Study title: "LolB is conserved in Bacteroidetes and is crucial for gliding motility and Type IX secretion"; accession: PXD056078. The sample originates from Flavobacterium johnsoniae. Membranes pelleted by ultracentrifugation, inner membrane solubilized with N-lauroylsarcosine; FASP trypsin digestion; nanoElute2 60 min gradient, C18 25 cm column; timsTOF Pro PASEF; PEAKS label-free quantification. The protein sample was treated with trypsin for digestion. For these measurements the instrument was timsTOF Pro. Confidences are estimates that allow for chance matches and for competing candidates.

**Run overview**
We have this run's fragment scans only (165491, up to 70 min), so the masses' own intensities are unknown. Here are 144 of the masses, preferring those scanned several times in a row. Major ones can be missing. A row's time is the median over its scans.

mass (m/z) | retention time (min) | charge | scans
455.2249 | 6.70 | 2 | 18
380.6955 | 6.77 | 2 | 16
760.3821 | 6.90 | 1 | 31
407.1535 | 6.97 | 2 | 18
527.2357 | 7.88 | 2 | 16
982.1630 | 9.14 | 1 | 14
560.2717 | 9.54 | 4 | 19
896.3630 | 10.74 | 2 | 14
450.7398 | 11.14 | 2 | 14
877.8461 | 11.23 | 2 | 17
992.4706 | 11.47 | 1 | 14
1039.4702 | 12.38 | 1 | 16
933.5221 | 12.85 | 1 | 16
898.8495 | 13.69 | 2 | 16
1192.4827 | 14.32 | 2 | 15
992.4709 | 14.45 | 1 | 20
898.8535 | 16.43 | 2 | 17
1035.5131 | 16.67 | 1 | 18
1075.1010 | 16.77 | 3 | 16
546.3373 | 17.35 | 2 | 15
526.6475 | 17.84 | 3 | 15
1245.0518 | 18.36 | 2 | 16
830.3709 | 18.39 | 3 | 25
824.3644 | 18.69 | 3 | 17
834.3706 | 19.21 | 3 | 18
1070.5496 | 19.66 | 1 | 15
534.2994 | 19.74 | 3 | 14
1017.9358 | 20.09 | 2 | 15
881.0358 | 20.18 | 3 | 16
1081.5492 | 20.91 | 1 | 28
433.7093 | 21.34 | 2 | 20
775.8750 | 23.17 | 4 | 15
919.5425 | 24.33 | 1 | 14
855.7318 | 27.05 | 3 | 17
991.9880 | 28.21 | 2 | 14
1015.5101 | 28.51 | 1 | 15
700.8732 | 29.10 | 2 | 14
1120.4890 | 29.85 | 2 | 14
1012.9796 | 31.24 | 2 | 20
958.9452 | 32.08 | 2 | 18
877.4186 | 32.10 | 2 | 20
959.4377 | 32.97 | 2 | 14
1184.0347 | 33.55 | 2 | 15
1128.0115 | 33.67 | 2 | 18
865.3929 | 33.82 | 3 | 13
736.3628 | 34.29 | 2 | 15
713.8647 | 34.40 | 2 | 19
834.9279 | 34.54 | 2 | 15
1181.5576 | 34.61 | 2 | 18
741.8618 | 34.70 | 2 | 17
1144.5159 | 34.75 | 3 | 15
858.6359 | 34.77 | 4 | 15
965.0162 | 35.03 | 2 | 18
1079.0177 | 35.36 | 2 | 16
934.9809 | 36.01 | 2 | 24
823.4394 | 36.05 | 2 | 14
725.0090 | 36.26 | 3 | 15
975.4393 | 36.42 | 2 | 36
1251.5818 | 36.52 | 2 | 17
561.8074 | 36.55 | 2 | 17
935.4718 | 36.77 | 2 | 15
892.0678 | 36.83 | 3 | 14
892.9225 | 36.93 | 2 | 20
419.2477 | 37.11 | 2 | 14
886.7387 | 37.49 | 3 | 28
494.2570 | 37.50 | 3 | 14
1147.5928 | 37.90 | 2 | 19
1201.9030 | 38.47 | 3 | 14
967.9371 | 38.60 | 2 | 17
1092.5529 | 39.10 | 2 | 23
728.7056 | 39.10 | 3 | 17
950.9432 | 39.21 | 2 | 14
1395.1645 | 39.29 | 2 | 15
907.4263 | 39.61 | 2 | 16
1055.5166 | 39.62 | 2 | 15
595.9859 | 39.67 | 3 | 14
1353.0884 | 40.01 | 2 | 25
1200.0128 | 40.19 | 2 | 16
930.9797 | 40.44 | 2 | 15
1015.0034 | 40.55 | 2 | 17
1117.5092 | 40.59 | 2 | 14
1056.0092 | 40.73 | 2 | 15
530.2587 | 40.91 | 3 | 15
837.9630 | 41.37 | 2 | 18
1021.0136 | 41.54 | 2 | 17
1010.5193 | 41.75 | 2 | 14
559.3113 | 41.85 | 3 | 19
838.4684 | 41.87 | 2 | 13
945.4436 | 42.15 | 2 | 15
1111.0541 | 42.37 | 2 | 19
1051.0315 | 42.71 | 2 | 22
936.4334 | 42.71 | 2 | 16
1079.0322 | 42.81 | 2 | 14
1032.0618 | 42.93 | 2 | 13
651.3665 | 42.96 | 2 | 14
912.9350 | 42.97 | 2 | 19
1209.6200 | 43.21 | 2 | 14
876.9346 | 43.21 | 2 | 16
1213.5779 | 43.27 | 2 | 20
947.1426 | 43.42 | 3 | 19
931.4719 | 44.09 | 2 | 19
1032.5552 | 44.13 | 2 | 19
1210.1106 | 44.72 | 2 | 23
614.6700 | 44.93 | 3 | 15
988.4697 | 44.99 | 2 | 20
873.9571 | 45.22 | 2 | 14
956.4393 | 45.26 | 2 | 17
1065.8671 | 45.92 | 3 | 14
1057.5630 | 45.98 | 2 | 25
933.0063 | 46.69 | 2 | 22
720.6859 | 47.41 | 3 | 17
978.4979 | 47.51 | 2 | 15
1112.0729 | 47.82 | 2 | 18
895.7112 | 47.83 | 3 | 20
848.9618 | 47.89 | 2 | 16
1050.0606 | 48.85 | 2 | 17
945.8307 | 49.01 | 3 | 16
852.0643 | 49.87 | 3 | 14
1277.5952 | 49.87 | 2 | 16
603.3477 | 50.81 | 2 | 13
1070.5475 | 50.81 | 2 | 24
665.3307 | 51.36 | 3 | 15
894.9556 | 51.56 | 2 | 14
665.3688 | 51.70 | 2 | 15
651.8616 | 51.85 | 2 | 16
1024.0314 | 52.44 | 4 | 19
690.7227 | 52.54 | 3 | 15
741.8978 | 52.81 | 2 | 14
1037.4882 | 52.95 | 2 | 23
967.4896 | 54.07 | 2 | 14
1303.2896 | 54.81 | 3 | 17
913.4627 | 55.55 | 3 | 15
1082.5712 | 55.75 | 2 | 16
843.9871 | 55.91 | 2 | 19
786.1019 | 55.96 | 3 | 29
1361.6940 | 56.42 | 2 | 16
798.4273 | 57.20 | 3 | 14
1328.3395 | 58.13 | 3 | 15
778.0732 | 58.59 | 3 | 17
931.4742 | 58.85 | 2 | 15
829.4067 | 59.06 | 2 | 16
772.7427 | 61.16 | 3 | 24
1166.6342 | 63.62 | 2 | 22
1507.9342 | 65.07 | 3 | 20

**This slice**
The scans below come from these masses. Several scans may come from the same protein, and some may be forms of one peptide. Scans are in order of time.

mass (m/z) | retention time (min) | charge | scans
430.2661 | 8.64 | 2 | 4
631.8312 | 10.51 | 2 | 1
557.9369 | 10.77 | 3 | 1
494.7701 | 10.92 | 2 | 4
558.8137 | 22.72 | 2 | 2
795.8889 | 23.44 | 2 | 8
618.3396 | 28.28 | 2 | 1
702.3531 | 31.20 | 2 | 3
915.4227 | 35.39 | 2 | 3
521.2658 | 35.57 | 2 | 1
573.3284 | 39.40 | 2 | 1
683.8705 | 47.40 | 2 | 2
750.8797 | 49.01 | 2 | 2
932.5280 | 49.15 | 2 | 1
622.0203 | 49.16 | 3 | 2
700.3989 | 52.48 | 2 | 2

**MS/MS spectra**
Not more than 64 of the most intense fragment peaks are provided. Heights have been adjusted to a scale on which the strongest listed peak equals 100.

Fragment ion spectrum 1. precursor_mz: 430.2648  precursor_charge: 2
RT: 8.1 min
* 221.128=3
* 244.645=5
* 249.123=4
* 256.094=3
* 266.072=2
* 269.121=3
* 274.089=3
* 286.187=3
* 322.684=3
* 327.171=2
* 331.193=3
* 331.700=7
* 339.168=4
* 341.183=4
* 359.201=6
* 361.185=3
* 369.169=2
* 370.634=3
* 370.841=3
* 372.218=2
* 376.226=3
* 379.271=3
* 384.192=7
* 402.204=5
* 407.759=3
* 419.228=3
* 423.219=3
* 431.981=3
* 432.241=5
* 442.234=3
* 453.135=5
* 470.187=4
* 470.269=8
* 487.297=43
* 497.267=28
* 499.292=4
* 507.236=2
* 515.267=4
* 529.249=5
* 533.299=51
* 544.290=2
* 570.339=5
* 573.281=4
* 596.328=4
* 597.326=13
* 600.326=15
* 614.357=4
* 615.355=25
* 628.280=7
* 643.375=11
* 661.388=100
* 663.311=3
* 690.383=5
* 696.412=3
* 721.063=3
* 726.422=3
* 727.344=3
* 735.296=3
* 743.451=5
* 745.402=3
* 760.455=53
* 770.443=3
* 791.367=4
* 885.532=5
Suggested sequence: VVKGDTIK (prob. 99%)
From: ABC transporter related (Fjoh_4996, A5F9X7)
Fragment ions:
| m/z | ion |
|---|---|
| 322.684 | y_6-NH3++ |
| 331.193 | y_6++ |
| 372.218 | y_7-NH3++ |
| 499.292 | b_5 |
| 533.299 | y_5 |
| 600.326 | b_6 |
| 643.375 | y_6-H2O |
| 661.388 | y_6 |
| 760.455 | y_7 |

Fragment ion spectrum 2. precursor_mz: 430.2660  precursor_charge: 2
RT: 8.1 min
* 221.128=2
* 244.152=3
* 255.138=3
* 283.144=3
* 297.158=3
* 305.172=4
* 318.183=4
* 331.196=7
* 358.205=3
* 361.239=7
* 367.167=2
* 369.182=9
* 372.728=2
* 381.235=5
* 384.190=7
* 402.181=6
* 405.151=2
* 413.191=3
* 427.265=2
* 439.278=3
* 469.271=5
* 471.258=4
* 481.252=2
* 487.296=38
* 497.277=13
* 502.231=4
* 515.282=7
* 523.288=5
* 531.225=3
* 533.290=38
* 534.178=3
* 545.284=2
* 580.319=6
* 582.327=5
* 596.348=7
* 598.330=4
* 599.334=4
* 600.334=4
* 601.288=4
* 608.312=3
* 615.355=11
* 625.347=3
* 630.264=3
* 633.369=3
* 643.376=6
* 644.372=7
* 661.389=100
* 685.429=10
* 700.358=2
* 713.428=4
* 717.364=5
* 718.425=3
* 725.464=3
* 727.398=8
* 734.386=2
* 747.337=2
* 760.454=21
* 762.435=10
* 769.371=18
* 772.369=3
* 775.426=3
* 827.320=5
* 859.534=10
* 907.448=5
Same precursor as scan 1 and at about the same time. Shared peaks include that scan's b_6, y_5, y_6, y_6++ and y_7.
Suggested sequence: VVKGDTIK (prob. 99%)
From: ABC transporter related (Fjoh_4996, A5F9X7)
Fragment ions:
| m/z | ion |
|---|---|
| 331.196 | y_6++ |
| 361.239 | y_3 |
| 515.282 | y_5-H2O |
| 533.290 | y_5 |
| 582.327 | b_6-H2O |
| 600.334 | b_6 |
| 643.376 | y_6-H2O |
| 661.389 | y_6 |
| 713.428 | b_7 |
| 760.454 | y_7 |

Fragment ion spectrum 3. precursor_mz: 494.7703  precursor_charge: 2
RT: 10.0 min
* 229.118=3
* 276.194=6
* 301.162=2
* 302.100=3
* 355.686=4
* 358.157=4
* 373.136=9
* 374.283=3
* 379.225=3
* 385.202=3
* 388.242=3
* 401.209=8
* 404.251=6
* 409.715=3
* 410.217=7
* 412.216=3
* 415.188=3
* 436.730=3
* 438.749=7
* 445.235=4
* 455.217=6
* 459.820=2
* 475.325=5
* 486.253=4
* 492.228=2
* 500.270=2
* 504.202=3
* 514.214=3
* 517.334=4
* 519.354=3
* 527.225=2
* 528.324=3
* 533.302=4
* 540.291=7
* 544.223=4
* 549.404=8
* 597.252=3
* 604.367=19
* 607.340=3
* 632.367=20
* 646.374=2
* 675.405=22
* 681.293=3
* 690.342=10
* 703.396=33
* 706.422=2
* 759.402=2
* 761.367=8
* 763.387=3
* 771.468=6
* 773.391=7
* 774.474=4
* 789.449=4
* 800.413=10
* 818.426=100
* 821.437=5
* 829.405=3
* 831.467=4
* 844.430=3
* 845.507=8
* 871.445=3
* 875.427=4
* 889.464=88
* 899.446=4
Suggested sequence: VADADIEKK (prob. 99%)
From: ABC transporter related (Fjoh_4996, A5F9X7)
Fragment ions:
| m/z | ion |
|---|---|
| 229.118 | int DI |
| 302.100 | int DAD |
| 373.136 | int ADAD |
| 404.251 | y_3 |
| 409.715 | y_7++ |
| 445.235 | y_8++ |
| 486.253 | p-NH3++ |
| 517.334 | y_4 |
| 632.367 | y_5 |
| 703.396 | y_6 |
| 800.413 | y_7-H2O |
| 818.426 | y_7 |
| 871.445 | y_8-H2O |
| 889.464 | y_8 |
Probable co-eluting peptide: AAAVAETVKK, charge 2, m/z 494.30; its peaks: y_4 475.325, y_5 604.367, y_6 675.405, y_7 774.474, y_8 845.507

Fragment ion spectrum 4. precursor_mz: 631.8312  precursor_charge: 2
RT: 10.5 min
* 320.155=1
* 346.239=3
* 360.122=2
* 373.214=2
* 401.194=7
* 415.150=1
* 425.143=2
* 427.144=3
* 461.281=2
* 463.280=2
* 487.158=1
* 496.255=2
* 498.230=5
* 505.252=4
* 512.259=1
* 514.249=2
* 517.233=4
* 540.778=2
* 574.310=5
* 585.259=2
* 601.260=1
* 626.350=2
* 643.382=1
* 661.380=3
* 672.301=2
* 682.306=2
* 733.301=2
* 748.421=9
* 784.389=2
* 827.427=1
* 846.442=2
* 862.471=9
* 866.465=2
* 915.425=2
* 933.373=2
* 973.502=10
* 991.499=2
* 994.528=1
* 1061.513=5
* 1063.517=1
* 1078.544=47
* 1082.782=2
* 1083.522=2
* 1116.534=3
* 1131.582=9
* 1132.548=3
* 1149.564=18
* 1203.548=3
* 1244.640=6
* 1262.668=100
Suggested sequence: IASENSSIDKAK (prob. 99%)
From: ABC transporter related (Fjoh_4996, A5F9X7)
Fragment ions:
| m/z | ion |
|---|---|
| 346.239 | y_3 |
| 461.281 | y_4 |
| 496.255 | y_9++ |
| 514.249 | b_10-H2O++ |
| 585.259 | b_6-NH3 |
| 643.382 | y_6-H2O |
| 661.380 | y_6 |
| 748.421 | y_7 |
| 784.389 | b_8-H2O |
| 862.471 | y_8 |
| 973.502 | y_9-H2O |
| 991.499 | y_9 |
| 1061.513 | y_10-NH3 |
| 1078.544 | y_10 |
| 1116.534 | b_11 |
| 1131.582 | y_11-H2O |
| 1132.548 | y_11-NH3 |
| 1149.564 | y_11 |

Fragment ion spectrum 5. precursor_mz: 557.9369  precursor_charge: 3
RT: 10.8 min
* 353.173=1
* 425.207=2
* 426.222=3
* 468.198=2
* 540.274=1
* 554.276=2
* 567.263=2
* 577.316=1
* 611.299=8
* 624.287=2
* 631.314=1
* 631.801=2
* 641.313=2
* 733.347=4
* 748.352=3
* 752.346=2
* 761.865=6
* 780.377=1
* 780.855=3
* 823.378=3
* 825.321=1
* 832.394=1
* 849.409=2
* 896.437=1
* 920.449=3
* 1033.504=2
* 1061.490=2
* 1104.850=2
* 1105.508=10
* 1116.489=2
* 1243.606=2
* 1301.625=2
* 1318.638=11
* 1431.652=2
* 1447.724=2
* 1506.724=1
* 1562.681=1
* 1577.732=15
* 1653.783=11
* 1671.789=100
Suggested sequence: no confident match

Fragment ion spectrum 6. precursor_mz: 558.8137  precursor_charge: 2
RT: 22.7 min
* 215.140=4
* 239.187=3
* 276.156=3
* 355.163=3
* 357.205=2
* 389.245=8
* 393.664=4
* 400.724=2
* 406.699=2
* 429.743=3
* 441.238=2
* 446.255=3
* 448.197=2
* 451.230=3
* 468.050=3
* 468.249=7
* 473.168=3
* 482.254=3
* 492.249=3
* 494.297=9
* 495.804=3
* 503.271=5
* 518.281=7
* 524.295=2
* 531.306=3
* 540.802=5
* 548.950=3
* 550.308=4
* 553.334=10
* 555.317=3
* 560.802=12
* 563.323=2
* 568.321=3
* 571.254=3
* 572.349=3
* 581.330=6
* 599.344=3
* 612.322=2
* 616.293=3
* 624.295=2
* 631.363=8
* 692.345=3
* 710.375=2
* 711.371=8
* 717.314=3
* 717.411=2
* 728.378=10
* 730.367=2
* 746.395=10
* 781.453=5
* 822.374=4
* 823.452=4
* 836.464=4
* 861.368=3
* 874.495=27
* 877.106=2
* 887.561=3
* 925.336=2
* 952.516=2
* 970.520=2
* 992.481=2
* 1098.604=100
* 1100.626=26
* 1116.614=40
Suggested sequence: EIKDLEIEK (prob. 99%)
From: ABC transporter related (Fjoh_4996, A5F9X7)
Fragment ions:
| m/z | ion |
|---|---|
| 215.140 | a_2 |
| 276.156 | y_2 |
| 389.245 | y_3 |
| 468.249 | b_4-H2O |
| 494.297 | y_8++ |
| 518.281 | y_4 |
| 550.308 | p-NH3++ |
| 581.330 | b_5-H2O |
| 599.344 | b_5 |
| 631.363 | y_5 |
| 710.375 | b_6-H2O |
| 728.378 | b_6 |
| 746.395 | y_6 |
| 823.452 | b_7-H2O |
| 874.495 | y_7 |
| 952.516 | b_8-H2O |
| 970.520 | b_8 |
| 1116.614 | p |

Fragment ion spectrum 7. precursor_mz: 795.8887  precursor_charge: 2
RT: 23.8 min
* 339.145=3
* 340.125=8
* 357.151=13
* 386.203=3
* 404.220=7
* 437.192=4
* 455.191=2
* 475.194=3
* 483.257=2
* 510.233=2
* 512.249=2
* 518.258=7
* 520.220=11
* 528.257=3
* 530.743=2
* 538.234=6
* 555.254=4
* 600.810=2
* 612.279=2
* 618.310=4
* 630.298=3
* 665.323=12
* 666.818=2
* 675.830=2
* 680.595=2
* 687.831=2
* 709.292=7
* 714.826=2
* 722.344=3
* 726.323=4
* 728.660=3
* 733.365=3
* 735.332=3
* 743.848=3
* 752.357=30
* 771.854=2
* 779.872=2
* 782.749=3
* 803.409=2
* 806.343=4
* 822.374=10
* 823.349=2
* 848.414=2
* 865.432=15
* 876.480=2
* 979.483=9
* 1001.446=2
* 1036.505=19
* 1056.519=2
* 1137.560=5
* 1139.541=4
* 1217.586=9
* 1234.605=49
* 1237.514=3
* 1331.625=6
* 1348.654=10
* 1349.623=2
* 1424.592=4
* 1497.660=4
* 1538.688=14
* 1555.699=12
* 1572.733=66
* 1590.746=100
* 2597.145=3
Suggested sequence: QNNPTGNLSFNEQK (prob. 90%)
From: ABC transporter related (Fjoh_4996, A5F9X7)
Fragment ions:
| m/z | ion |
|---|---|
| 339.145 | b_3-H2O |
| 340.125 | b_3-NH3 |
| 357.151 | b_3 |
| 386.203 | y_3-H2O |
| 404.220 | y_3 |
| 483.257 | int PTGNL |
| 518.258 | y_4 |
| 538.234 | b_5-NH3 |
| 555.254 | b_5 |
| 612.279 | b_6 |
| 665.323 | y_5 |
| 709.292 | b_7-NH3 |
| 726.323 | b_7 |
| 735.332 | y_6-NH3 |
| 752.357 | y_6 |
| 822.374 | b_8-NH3 |
| 848.414 | y_7-NH3 |
| 865.432 | y_7 |
| 979.483 | y_8 |
| 1036.505 | y_9 |
| 1137.560 | y_10 |
| 1217.586 | y_11-NH3 |
| 1234.605 | y_11 |
| 1331.625 | y_12-NH3 |
| 1348.654 | y_12 |
| 1590.746 | p |

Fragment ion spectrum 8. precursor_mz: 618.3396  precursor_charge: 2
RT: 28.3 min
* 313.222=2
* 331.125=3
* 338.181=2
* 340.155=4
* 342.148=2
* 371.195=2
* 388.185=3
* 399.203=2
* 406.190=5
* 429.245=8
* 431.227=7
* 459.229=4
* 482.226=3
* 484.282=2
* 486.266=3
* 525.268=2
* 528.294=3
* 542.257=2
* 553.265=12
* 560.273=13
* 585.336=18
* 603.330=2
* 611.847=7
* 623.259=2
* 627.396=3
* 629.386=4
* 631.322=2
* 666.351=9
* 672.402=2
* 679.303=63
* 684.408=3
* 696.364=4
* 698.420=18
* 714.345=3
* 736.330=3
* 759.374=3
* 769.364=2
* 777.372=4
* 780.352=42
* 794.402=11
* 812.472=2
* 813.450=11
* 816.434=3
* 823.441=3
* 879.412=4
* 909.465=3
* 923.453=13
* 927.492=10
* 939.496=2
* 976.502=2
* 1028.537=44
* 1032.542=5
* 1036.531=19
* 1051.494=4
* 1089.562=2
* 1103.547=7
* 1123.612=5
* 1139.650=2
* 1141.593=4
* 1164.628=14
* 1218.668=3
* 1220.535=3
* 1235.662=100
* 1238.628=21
Suggested sequence: AKIEQLFSDGK (prob. 99%)
From: ABC transporter related (Fjoh_4996, A5F9X7)
Fragment ions:
| m/z | ion |
|---|---|
| 313.222 | b_3 |
| 388.185 | y_4-H2O |
| 406.190 | y_4 |
| 553.265 | y_5 |
| 666.351 | y_6 |
| 777.372 | y_7-NH3 |
| 794.402 | y_7 |
| 812.472 | b_7-H2O |
| 813.450 | b_7-NH3 |
| 923.453 | y_8 |
| 1032.542 | b_9 |
| 1036.531 | y_9 |
| 1089.562 | b_10 |
| 1164.628 | y_10 |
| 1235.662 | p |

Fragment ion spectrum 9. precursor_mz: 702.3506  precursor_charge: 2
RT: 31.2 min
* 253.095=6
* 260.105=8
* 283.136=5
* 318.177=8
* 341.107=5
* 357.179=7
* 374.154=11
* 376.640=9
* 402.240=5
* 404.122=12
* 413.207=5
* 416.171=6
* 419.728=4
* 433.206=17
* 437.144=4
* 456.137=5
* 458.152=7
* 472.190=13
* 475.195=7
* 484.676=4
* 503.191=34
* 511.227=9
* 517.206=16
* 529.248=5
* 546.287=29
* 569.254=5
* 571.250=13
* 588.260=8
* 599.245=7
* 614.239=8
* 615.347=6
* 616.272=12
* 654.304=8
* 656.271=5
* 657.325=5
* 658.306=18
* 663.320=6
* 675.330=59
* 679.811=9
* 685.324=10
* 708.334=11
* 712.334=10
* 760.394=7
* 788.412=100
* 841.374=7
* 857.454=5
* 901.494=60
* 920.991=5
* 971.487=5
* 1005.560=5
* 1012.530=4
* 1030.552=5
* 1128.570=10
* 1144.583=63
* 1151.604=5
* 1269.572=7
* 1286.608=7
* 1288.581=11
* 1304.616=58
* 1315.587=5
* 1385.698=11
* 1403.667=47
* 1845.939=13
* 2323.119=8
Suggested sequence: VC[+57.0215]NEIIELDNGK (prob. 99%)
From: ABC transporter related (Fjoh_4996, A5F9X7)
Fragment ions:
| m/z | ion |
|---|---|
| 260.105 | b_2 |
| 318.177 | y_3 |
| 357.179 | int NEI |
| 374.154 | b_3 |
| 404.122 | int C[+57.0215]NE |
| 416.171 | y_4-NH3 |
| 433.206 | y_4 |
| 475.195 | a_4 |
| 503.191 | b_4 |
| 517.206 | int C[+57.0215]NEI |
| 546.287 | y_5 |
| 599.245 | b_5-NH3 |
| 616.272 | b_5 |
| 657.325 | y_6-H2O |
| 658.306 | y_6-NH3 |
| 675.330 | y_6 |
| 712.334 | b_6-NH3 |
| 788.412 | y_7 |
| 841.374 | b_7-NH3 |
| 901.494 | y_8 |
| 971.487 | b_8 |
| 1012.530 | y_9-H2O |
| 1030.552 | y_9 |
| 1144.583 | y_10 |
| 1286.608 | y_11-H2O |
| 1304.616 | y_11 |

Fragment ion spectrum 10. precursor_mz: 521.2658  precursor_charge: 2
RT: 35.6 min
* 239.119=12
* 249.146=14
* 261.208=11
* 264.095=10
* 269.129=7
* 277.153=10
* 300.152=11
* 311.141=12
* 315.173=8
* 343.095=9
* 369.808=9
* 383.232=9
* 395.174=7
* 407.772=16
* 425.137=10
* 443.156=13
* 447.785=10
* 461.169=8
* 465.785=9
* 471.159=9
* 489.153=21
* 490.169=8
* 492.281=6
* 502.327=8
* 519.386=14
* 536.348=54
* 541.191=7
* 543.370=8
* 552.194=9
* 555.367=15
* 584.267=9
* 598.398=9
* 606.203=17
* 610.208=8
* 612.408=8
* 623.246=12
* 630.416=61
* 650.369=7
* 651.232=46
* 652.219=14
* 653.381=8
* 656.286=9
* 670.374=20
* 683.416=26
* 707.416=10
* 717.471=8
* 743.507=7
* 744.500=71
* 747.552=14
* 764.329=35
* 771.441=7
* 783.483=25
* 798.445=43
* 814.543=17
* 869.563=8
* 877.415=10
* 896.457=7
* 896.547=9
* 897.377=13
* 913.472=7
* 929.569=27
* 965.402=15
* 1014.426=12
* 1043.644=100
Suggested sequence: QDDFYIIK (prob. 99%)
From: ABC transporter related (Fjoh_4996, A5F9X7)
Fragment ions:
| m/z | ion |
|---|---|
| 489.153 | b_4-NH3 |
| 536.348 | y_4 |
| 541.191 | int DDFY |
| 651.232 | b_5-H2O |
| 652.219 | b_5-NH3 |
| 683.416 | y_5 |
| 764.329 | b_6-H2O |
| 798.445 | y_6 |
| 877.415 | b_7-H2O |
| 896.457 | y_7-NH3 |
| 913.472 | y_7 |
Probable co-eluting peptide: LDAIKEILK, charge 2, m/z 521.83; its peaks: y_4 502.327, y_5 630.416, b_6 670.374, y_6 743.507, y_7 814.543, b_8 896.547, y_8 929.569

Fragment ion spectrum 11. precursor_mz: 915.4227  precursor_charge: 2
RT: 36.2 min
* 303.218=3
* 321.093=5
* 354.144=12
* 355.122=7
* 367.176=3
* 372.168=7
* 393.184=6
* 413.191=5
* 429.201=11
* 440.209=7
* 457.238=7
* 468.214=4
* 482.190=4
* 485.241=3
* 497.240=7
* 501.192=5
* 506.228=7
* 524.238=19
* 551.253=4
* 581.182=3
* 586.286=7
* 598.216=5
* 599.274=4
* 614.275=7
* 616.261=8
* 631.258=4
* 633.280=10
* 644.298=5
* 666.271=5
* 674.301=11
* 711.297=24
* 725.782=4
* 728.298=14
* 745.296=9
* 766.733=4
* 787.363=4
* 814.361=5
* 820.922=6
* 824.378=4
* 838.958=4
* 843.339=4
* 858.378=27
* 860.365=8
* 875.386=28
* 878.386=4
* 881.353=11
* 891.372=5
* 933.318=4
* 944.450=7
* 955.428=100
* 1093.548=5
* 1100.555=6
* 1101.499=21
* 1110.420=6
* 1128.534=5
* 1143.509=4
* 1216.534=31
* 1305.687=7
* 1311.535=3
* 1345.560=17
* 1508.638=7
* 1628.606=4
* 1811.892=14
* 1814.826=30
Suggested sequence: GQGEIENFPGNYSDFR (prob. 90%)
From: ABC transporter related (Fjoh_4996, A5F9X7)
Fragment ions:
| m/z | ion |
|---|---|
| 354.144 | b_4-H2O |
| 355.122 | b_4-NH3 |
| 429.201 | int GEIE |
| 457.238 | a_5 |
| 468.214 | b_5-NH3 |
| 485.241 | b_5 |
| 506.228 | y_4-H2O |
| 524.238 | y_4 |
| 586.286 | a_6 |
| 614.275 | b_6 |
| 711.297 | b_7-NH3 |
| 814.361 | y_14-NH3++ |
| 858.378 | y_7 |
| 875.386 | b_8 |
| 878.386 | y_15-NH3++ |
| 955.428 | y_8 |
| 1143.509 | b_11 |
| 1216.534 | y_10 |
| 1345.560 | y_11 |
| 1508.638 | b_14 |

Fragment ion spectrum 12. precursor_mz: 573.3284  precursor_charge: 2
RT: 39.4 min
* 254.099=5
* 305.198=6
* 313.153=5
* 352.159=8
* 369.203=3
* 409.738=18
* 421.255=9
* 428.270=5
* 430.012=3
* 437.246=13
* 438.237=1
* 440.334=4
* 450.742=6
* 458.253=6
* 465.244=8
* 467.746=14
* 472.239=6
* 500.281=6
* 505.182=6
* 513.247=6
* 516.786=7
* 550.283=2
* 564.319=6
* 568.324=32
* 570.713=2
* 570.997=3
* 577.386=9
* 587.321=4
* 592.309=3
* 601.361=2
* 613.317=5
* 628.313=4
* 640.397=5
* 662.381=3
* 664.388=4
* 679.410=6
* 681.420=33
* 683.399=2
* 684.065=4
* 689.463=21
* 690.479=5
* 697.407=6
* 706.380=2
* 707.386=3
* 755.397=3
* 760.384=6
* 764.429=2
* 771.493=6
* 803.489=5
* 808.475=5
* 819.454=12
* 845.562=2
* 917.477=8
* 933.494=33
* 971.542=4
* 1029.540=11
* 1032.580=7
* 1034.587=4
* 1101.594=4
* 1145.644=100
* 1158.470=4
Suggested sequence: IVDHLFVFR (prob. 99%)
From: ABC transporter related (Fjoh_4996, A5F9X7)
Fragment ions:
| m/z | ion |
|---|---|
| 409.738 | y_6++ |
| 421.255 | y_3 |
| 458.253 | y_7-H2O++ |
| 465.244 | b_4 |
| 513.247 | int DHLF |
| 516.786 | y_8++ |
| 564.319 | p-H2O++ |
| 568.324 | y_4 |
| 664.388 | y_5-NH3 |
| 681.420 | y_5 |
| 707.386 | b_6-H2O |
| 933.494 | y_7 |
| 971.542 | b_8 |
| 1032.580 | y_8 |
| 1145.644 | p |

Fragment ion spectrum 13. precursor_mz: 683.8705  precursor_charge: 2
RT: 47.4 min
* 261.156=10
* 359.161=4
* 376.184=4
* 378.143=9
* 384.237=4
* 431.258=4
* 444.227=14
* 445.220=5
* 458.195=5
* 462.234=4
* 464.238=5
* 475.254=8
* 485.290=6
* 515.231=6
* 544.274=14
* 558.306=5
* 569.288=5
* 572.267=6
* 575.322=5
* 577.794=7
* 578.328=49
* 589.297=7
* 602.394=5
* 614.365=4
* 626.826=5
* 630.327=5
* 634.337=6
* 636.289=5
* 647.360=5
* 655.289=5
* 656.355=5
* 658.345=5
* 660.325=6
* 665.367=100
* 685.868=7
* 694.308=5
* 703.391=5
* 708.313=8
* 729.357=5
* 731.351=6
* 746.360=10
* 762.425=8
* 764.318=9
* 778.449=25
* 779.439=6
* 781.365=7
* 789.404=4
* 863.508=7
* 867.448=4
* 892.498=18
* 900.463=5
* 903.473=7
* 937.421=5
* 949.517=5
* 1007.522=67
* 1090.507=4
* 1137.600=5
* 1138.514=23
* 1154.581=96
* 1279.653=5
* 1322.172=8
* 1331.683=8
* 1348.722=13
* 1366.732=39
Suggested sequence: VLFDNISFGINK (prob. 99%)
From: ABC transporter related (Fjoh_4996, A5F9X7)
Fragment ions:
| m/z | ion |
|---|---|
| 261.156 | y_2 |
| 376.184 | int LFD |
| 431.258 | y_4 |
| 462.234 | int NISF |
| 475.254 | b_4 |
| 569.288 | y_10-NH3++ |
| 572.267 | b_5-NH3 |
| 577.794 | y_10++ |
| 578.328 | y_5 |
| 589.297 | b_5 |
| 634.337 | y_11++ |
| 647.360 | y_6-H2O |
| 665.367 | y_6 |
| 778.449 | y_7 |
| 789.404 | b_7 |
| 892.498 | y_8 |
| 1007.522 | y_9 |
| 1154.581 | y_10 |
| 1366.732 | p |

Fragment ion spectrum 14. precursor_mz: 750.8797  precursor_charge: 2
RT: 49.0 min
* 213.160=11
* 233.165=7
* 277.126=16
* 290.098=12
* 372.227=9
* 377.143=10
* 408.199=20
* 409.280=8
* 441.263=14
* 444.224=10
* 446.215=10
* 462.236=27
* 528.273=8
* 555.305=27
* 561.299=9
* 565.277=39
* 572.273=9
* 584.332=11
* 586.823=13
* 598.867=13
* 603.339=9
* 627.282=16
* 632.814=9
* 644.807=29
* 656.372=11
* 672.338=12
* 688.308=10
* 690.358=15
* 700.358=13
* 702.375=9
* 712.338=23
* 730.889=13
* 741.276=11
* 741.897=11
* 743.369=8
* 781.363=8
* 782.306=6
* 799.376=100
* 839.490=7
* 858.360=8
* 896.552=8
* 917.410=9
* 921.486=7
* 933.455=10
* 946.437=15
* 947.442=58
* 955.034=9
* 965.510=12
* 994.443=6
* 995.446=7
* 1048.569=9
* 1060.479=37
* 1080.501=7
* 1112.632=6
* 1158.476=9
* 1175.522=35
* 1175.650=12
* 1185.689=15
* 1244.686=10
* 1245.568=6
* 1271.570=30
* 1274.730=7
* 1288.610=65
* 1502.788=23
Suggested sequence: VILDNFSFDFQR (prob. 99%)
From: ABC transporter related (Fjoh_4996, A5F9X7)
Fragment ions:
| m/z | ion |
|---|---|
| 213.160 | b_2 |
| 377.143 | int DNF |
| 441.263 | b_4 |
| 555.305 | b_5 |
| 565.277 | y_4 |
| 644.807 | y_10++ |
| 702.375 | b_6 |
| 712.338 | y_5 |
| 781.363 | y_6-H2O |
| 799.376 | y_6 |
| 946.437 | y_7 |
| 1060.479 | y_8 |
| 1158.476 | y_9-NH3 |
| 1175.522 | y_9 |
| 1271.570 | y_10-NH3 |
| 1288.610 | y_10 |

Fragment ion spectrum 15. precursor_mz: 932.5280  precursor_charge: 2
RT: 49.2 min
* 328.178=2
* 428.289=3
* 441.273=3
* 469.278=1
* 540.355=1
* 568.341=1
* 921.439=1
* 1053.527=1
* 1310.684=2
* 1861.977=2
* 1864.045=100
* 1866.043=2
Suggested sequence: VIDIIKEYGEYIPLAK (prob. 60%)
From: ABC transporter related (Fjoh_4996, A5F9X7), if the peptide is right
Fragment ions:
| m/z | ion |
|---|---|
| 428.289 | y_4 |
| 441.273 | b_4 |
| 1310.684 | y_11 |
| 1864.045 | p |

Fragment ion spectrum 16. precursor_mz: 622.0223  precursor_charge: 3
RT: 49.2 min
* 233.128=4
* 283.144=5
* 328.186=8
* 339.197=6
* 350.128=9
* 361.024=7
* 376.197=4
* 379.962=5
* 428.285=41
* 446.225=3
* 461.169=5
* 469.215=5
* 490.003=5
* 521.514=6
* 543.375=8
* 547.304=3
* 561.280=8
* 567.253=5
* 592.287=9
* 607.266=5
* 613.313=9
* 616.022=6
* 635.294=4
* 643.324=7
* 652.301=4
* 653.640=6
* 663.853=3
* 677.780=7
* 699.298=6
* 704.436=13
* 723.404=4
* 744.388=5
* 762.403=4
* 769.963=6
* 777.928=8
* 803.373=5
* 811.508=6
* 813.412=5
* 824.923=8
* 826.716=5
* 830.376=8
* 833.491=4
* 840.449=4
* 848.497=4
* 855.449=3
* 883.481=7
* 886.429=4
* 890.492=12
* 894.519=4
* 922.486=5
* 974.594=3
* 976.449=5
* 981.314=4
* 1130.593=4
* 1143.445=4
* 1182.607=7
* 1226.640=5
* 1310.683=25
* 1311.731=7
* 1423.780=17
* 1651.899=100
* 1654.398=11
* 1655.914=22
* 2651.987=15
Suggested sequence: VIDIIKEYGEYIPLAK (prob. 99%)
From: ABC transporter related (Fjoh_4996, A5F9X7)
Fragment ions:
| m/z | ion |
|---|---|
| 328.186 | b_3 |
| 428.285 | y_4 |
| 616.022 | p-H2O+++ |
| 704.436 | y_6 |
| 811.508 | b_7 |
| 833.491 | y_7 |
| 890.492 | y_8 |
| 1182.607 | y_10 |
| 1310.683 | y_11 |
| 1423.780 | y_12 |
| 1651.899 | y_14 |

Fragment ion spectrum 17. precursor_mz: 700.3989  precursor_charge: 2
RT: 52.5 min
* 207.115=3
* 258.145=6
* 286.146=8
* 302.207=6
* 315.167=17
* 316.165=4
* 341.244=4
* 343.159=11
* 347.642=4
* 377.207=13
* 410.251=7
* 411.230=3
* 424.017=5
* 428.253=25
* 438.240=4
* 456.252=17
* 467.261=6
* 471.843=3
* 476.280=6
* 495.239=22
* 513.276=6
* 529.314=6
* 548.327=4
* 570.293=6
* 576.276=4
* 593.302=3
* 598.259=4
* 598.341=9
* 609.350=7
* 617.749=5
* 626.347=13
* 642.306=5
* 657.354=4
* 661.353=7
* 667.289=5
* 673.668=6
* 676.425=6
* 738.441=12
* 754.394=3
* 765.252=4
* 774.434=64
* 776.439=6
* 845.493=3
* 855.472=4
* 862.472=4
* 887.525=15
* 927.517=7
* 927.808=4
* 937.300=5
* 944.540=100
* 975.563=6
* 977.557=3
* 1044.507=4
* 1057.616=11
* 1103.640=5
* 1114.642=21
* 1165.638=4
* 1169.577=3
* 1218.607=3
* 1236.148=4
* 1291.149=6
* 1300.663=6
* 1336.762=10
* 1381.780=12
Suggested sequence: GERIGIIGKNGTGK (prob. 90%)
From: ABC transporter related (Fjoh_4996, A5F9X7)
Fragment ions:
| m/z | ion |
|---|---|
| 286.146 | int ER |
| 428.253 | a_4 |
| 438.240 | b_4-H2O |
| 456.252 | b_4 |
| 513.276 | b_5 |
| 529.314 | y_11++ |
| 626.347 | b_6 |
| 661.353 | y_7 |
| 774.434 | y_8 |
| 887.525 | y_9 |
| 927.517 | y_10-NH3 |
| 944.540 | y_10 |
| 1057.616 | y_11 |

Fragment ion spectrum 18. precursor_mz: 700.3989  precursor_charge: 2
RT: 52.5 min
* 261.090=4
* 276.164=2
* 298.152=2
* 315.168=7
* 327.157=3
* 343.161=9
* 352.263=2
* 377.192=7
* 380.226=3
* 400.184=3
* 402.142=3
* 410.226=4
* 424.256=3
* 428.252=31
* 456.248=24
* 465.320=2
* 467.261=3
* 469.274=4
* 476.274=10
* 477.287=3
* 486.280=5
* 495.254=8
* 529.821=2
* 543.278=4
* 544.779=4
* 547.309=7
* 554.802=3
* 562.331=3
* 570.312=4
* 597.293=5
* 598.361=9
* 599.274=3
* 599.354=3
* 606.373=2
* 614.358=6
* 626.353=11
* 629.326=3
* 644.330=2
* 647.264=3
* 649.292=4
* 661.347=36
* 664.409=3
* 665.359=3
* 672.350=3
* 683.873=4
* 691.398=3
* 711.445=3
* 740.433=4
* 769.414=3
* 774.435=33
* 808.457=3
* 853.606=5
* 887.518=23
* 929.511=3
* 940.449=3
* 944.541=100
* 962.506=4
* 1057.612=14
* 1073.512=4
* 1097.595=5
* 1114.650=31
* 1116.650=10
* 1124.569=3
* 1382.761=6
Suggested sequence: NGLGIGILNAVTEK with an M+1 precursor (prob. 60%) or GERIGIIGKNGTGK (prob. 25%)
More than one peptide fits the precursor and some of the fragments.
From: Uncharacterized protein (Fjoh_1765, A5FJ27), if the peptide is right
Fragment ions for the leading candidate:
| m/z | ion |
|---|---|
| 476.274 | y_4 |
| 495.254 | b_6-NH3 |
| 547.309 | y_5 |
| 614.358 | y_12++ |
| 644.330 | y_6-NH3 |
| 661.347 | y_6 |
| 691.398 | p-NH3++ |
| 774.435 | y_7 |
| 887.518 | y_8 |
| 944.541 | y_9 |
| 1057.612 | y_10 |
| 1114.650 | y_11 |

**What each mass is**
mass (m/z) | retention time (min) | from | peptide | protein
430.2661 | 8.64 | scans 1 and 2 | VVKGDTIK | ABC transporter related (A5F9X7)
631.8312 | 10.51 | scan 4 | IASENSSIDKAK | ABC transporter related (A5F9X7)
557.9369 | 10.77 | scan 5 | unknown | -
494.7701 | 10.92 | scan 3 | VADADIEKK | ABC transporter related (A5F9X7)
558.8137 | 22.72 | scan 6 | EIKDLEIEK | ABC transporter related (A5F9X7)
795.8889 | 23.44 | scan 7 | QNNPTGNLSFNEQK | ABC transporter related (A5F9X7)
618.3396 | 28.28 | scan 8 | AKIEQLFSDGK | ABC transporter related (A5F9X7)
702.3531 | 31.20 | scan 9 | VC[+57.0215]NEIIELDNGK | ABC transporter related (A5F9X7)
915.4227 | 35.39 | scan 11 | GQGEIENFPGNYSDFR | ABC transporter related (A5F9X7)
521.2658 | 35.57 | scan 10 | QDDFYIIK | ABC transporter related (A5F9X7)
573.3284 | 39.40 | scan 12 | IVDHLFVFR | ABC transporter related (A5F9X7)
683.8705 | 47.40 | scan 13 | VLFDNISFGINK | ABC transporter related (A5F9X7)
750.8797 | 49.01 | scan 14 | VILDNFSFDFQR | ABC transporter related (A5F9X7)
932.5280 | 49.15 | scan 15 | VIDIIKEYGEYIPLAK (uncertain) | ABC transporter related (A5F9X7), if the peptide is right
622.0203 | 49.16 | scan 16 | VIDIIKEYGEYIPLAK | ABC transporter related (A5F9X7)
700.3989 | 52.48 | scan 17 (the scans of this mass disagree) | GERIGIIGKNGTGK | ABC transporter related (A5F9X7)

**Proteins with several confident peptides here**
- Scans 1, 2, 3, 4, 6, 7, 8, 9, 10, 11, 12, 13, 14, 16 and 17: 14 peptides of ABC transporter related (Fjoh_4996, A5F9X7). These scans cover residues 17-28, 214-225, 244-255, 280-287, 326-351, 369-376, 393-408, 497-521, 544-557 and 565-593 of its 620 residues. Scan 15 may belong here too.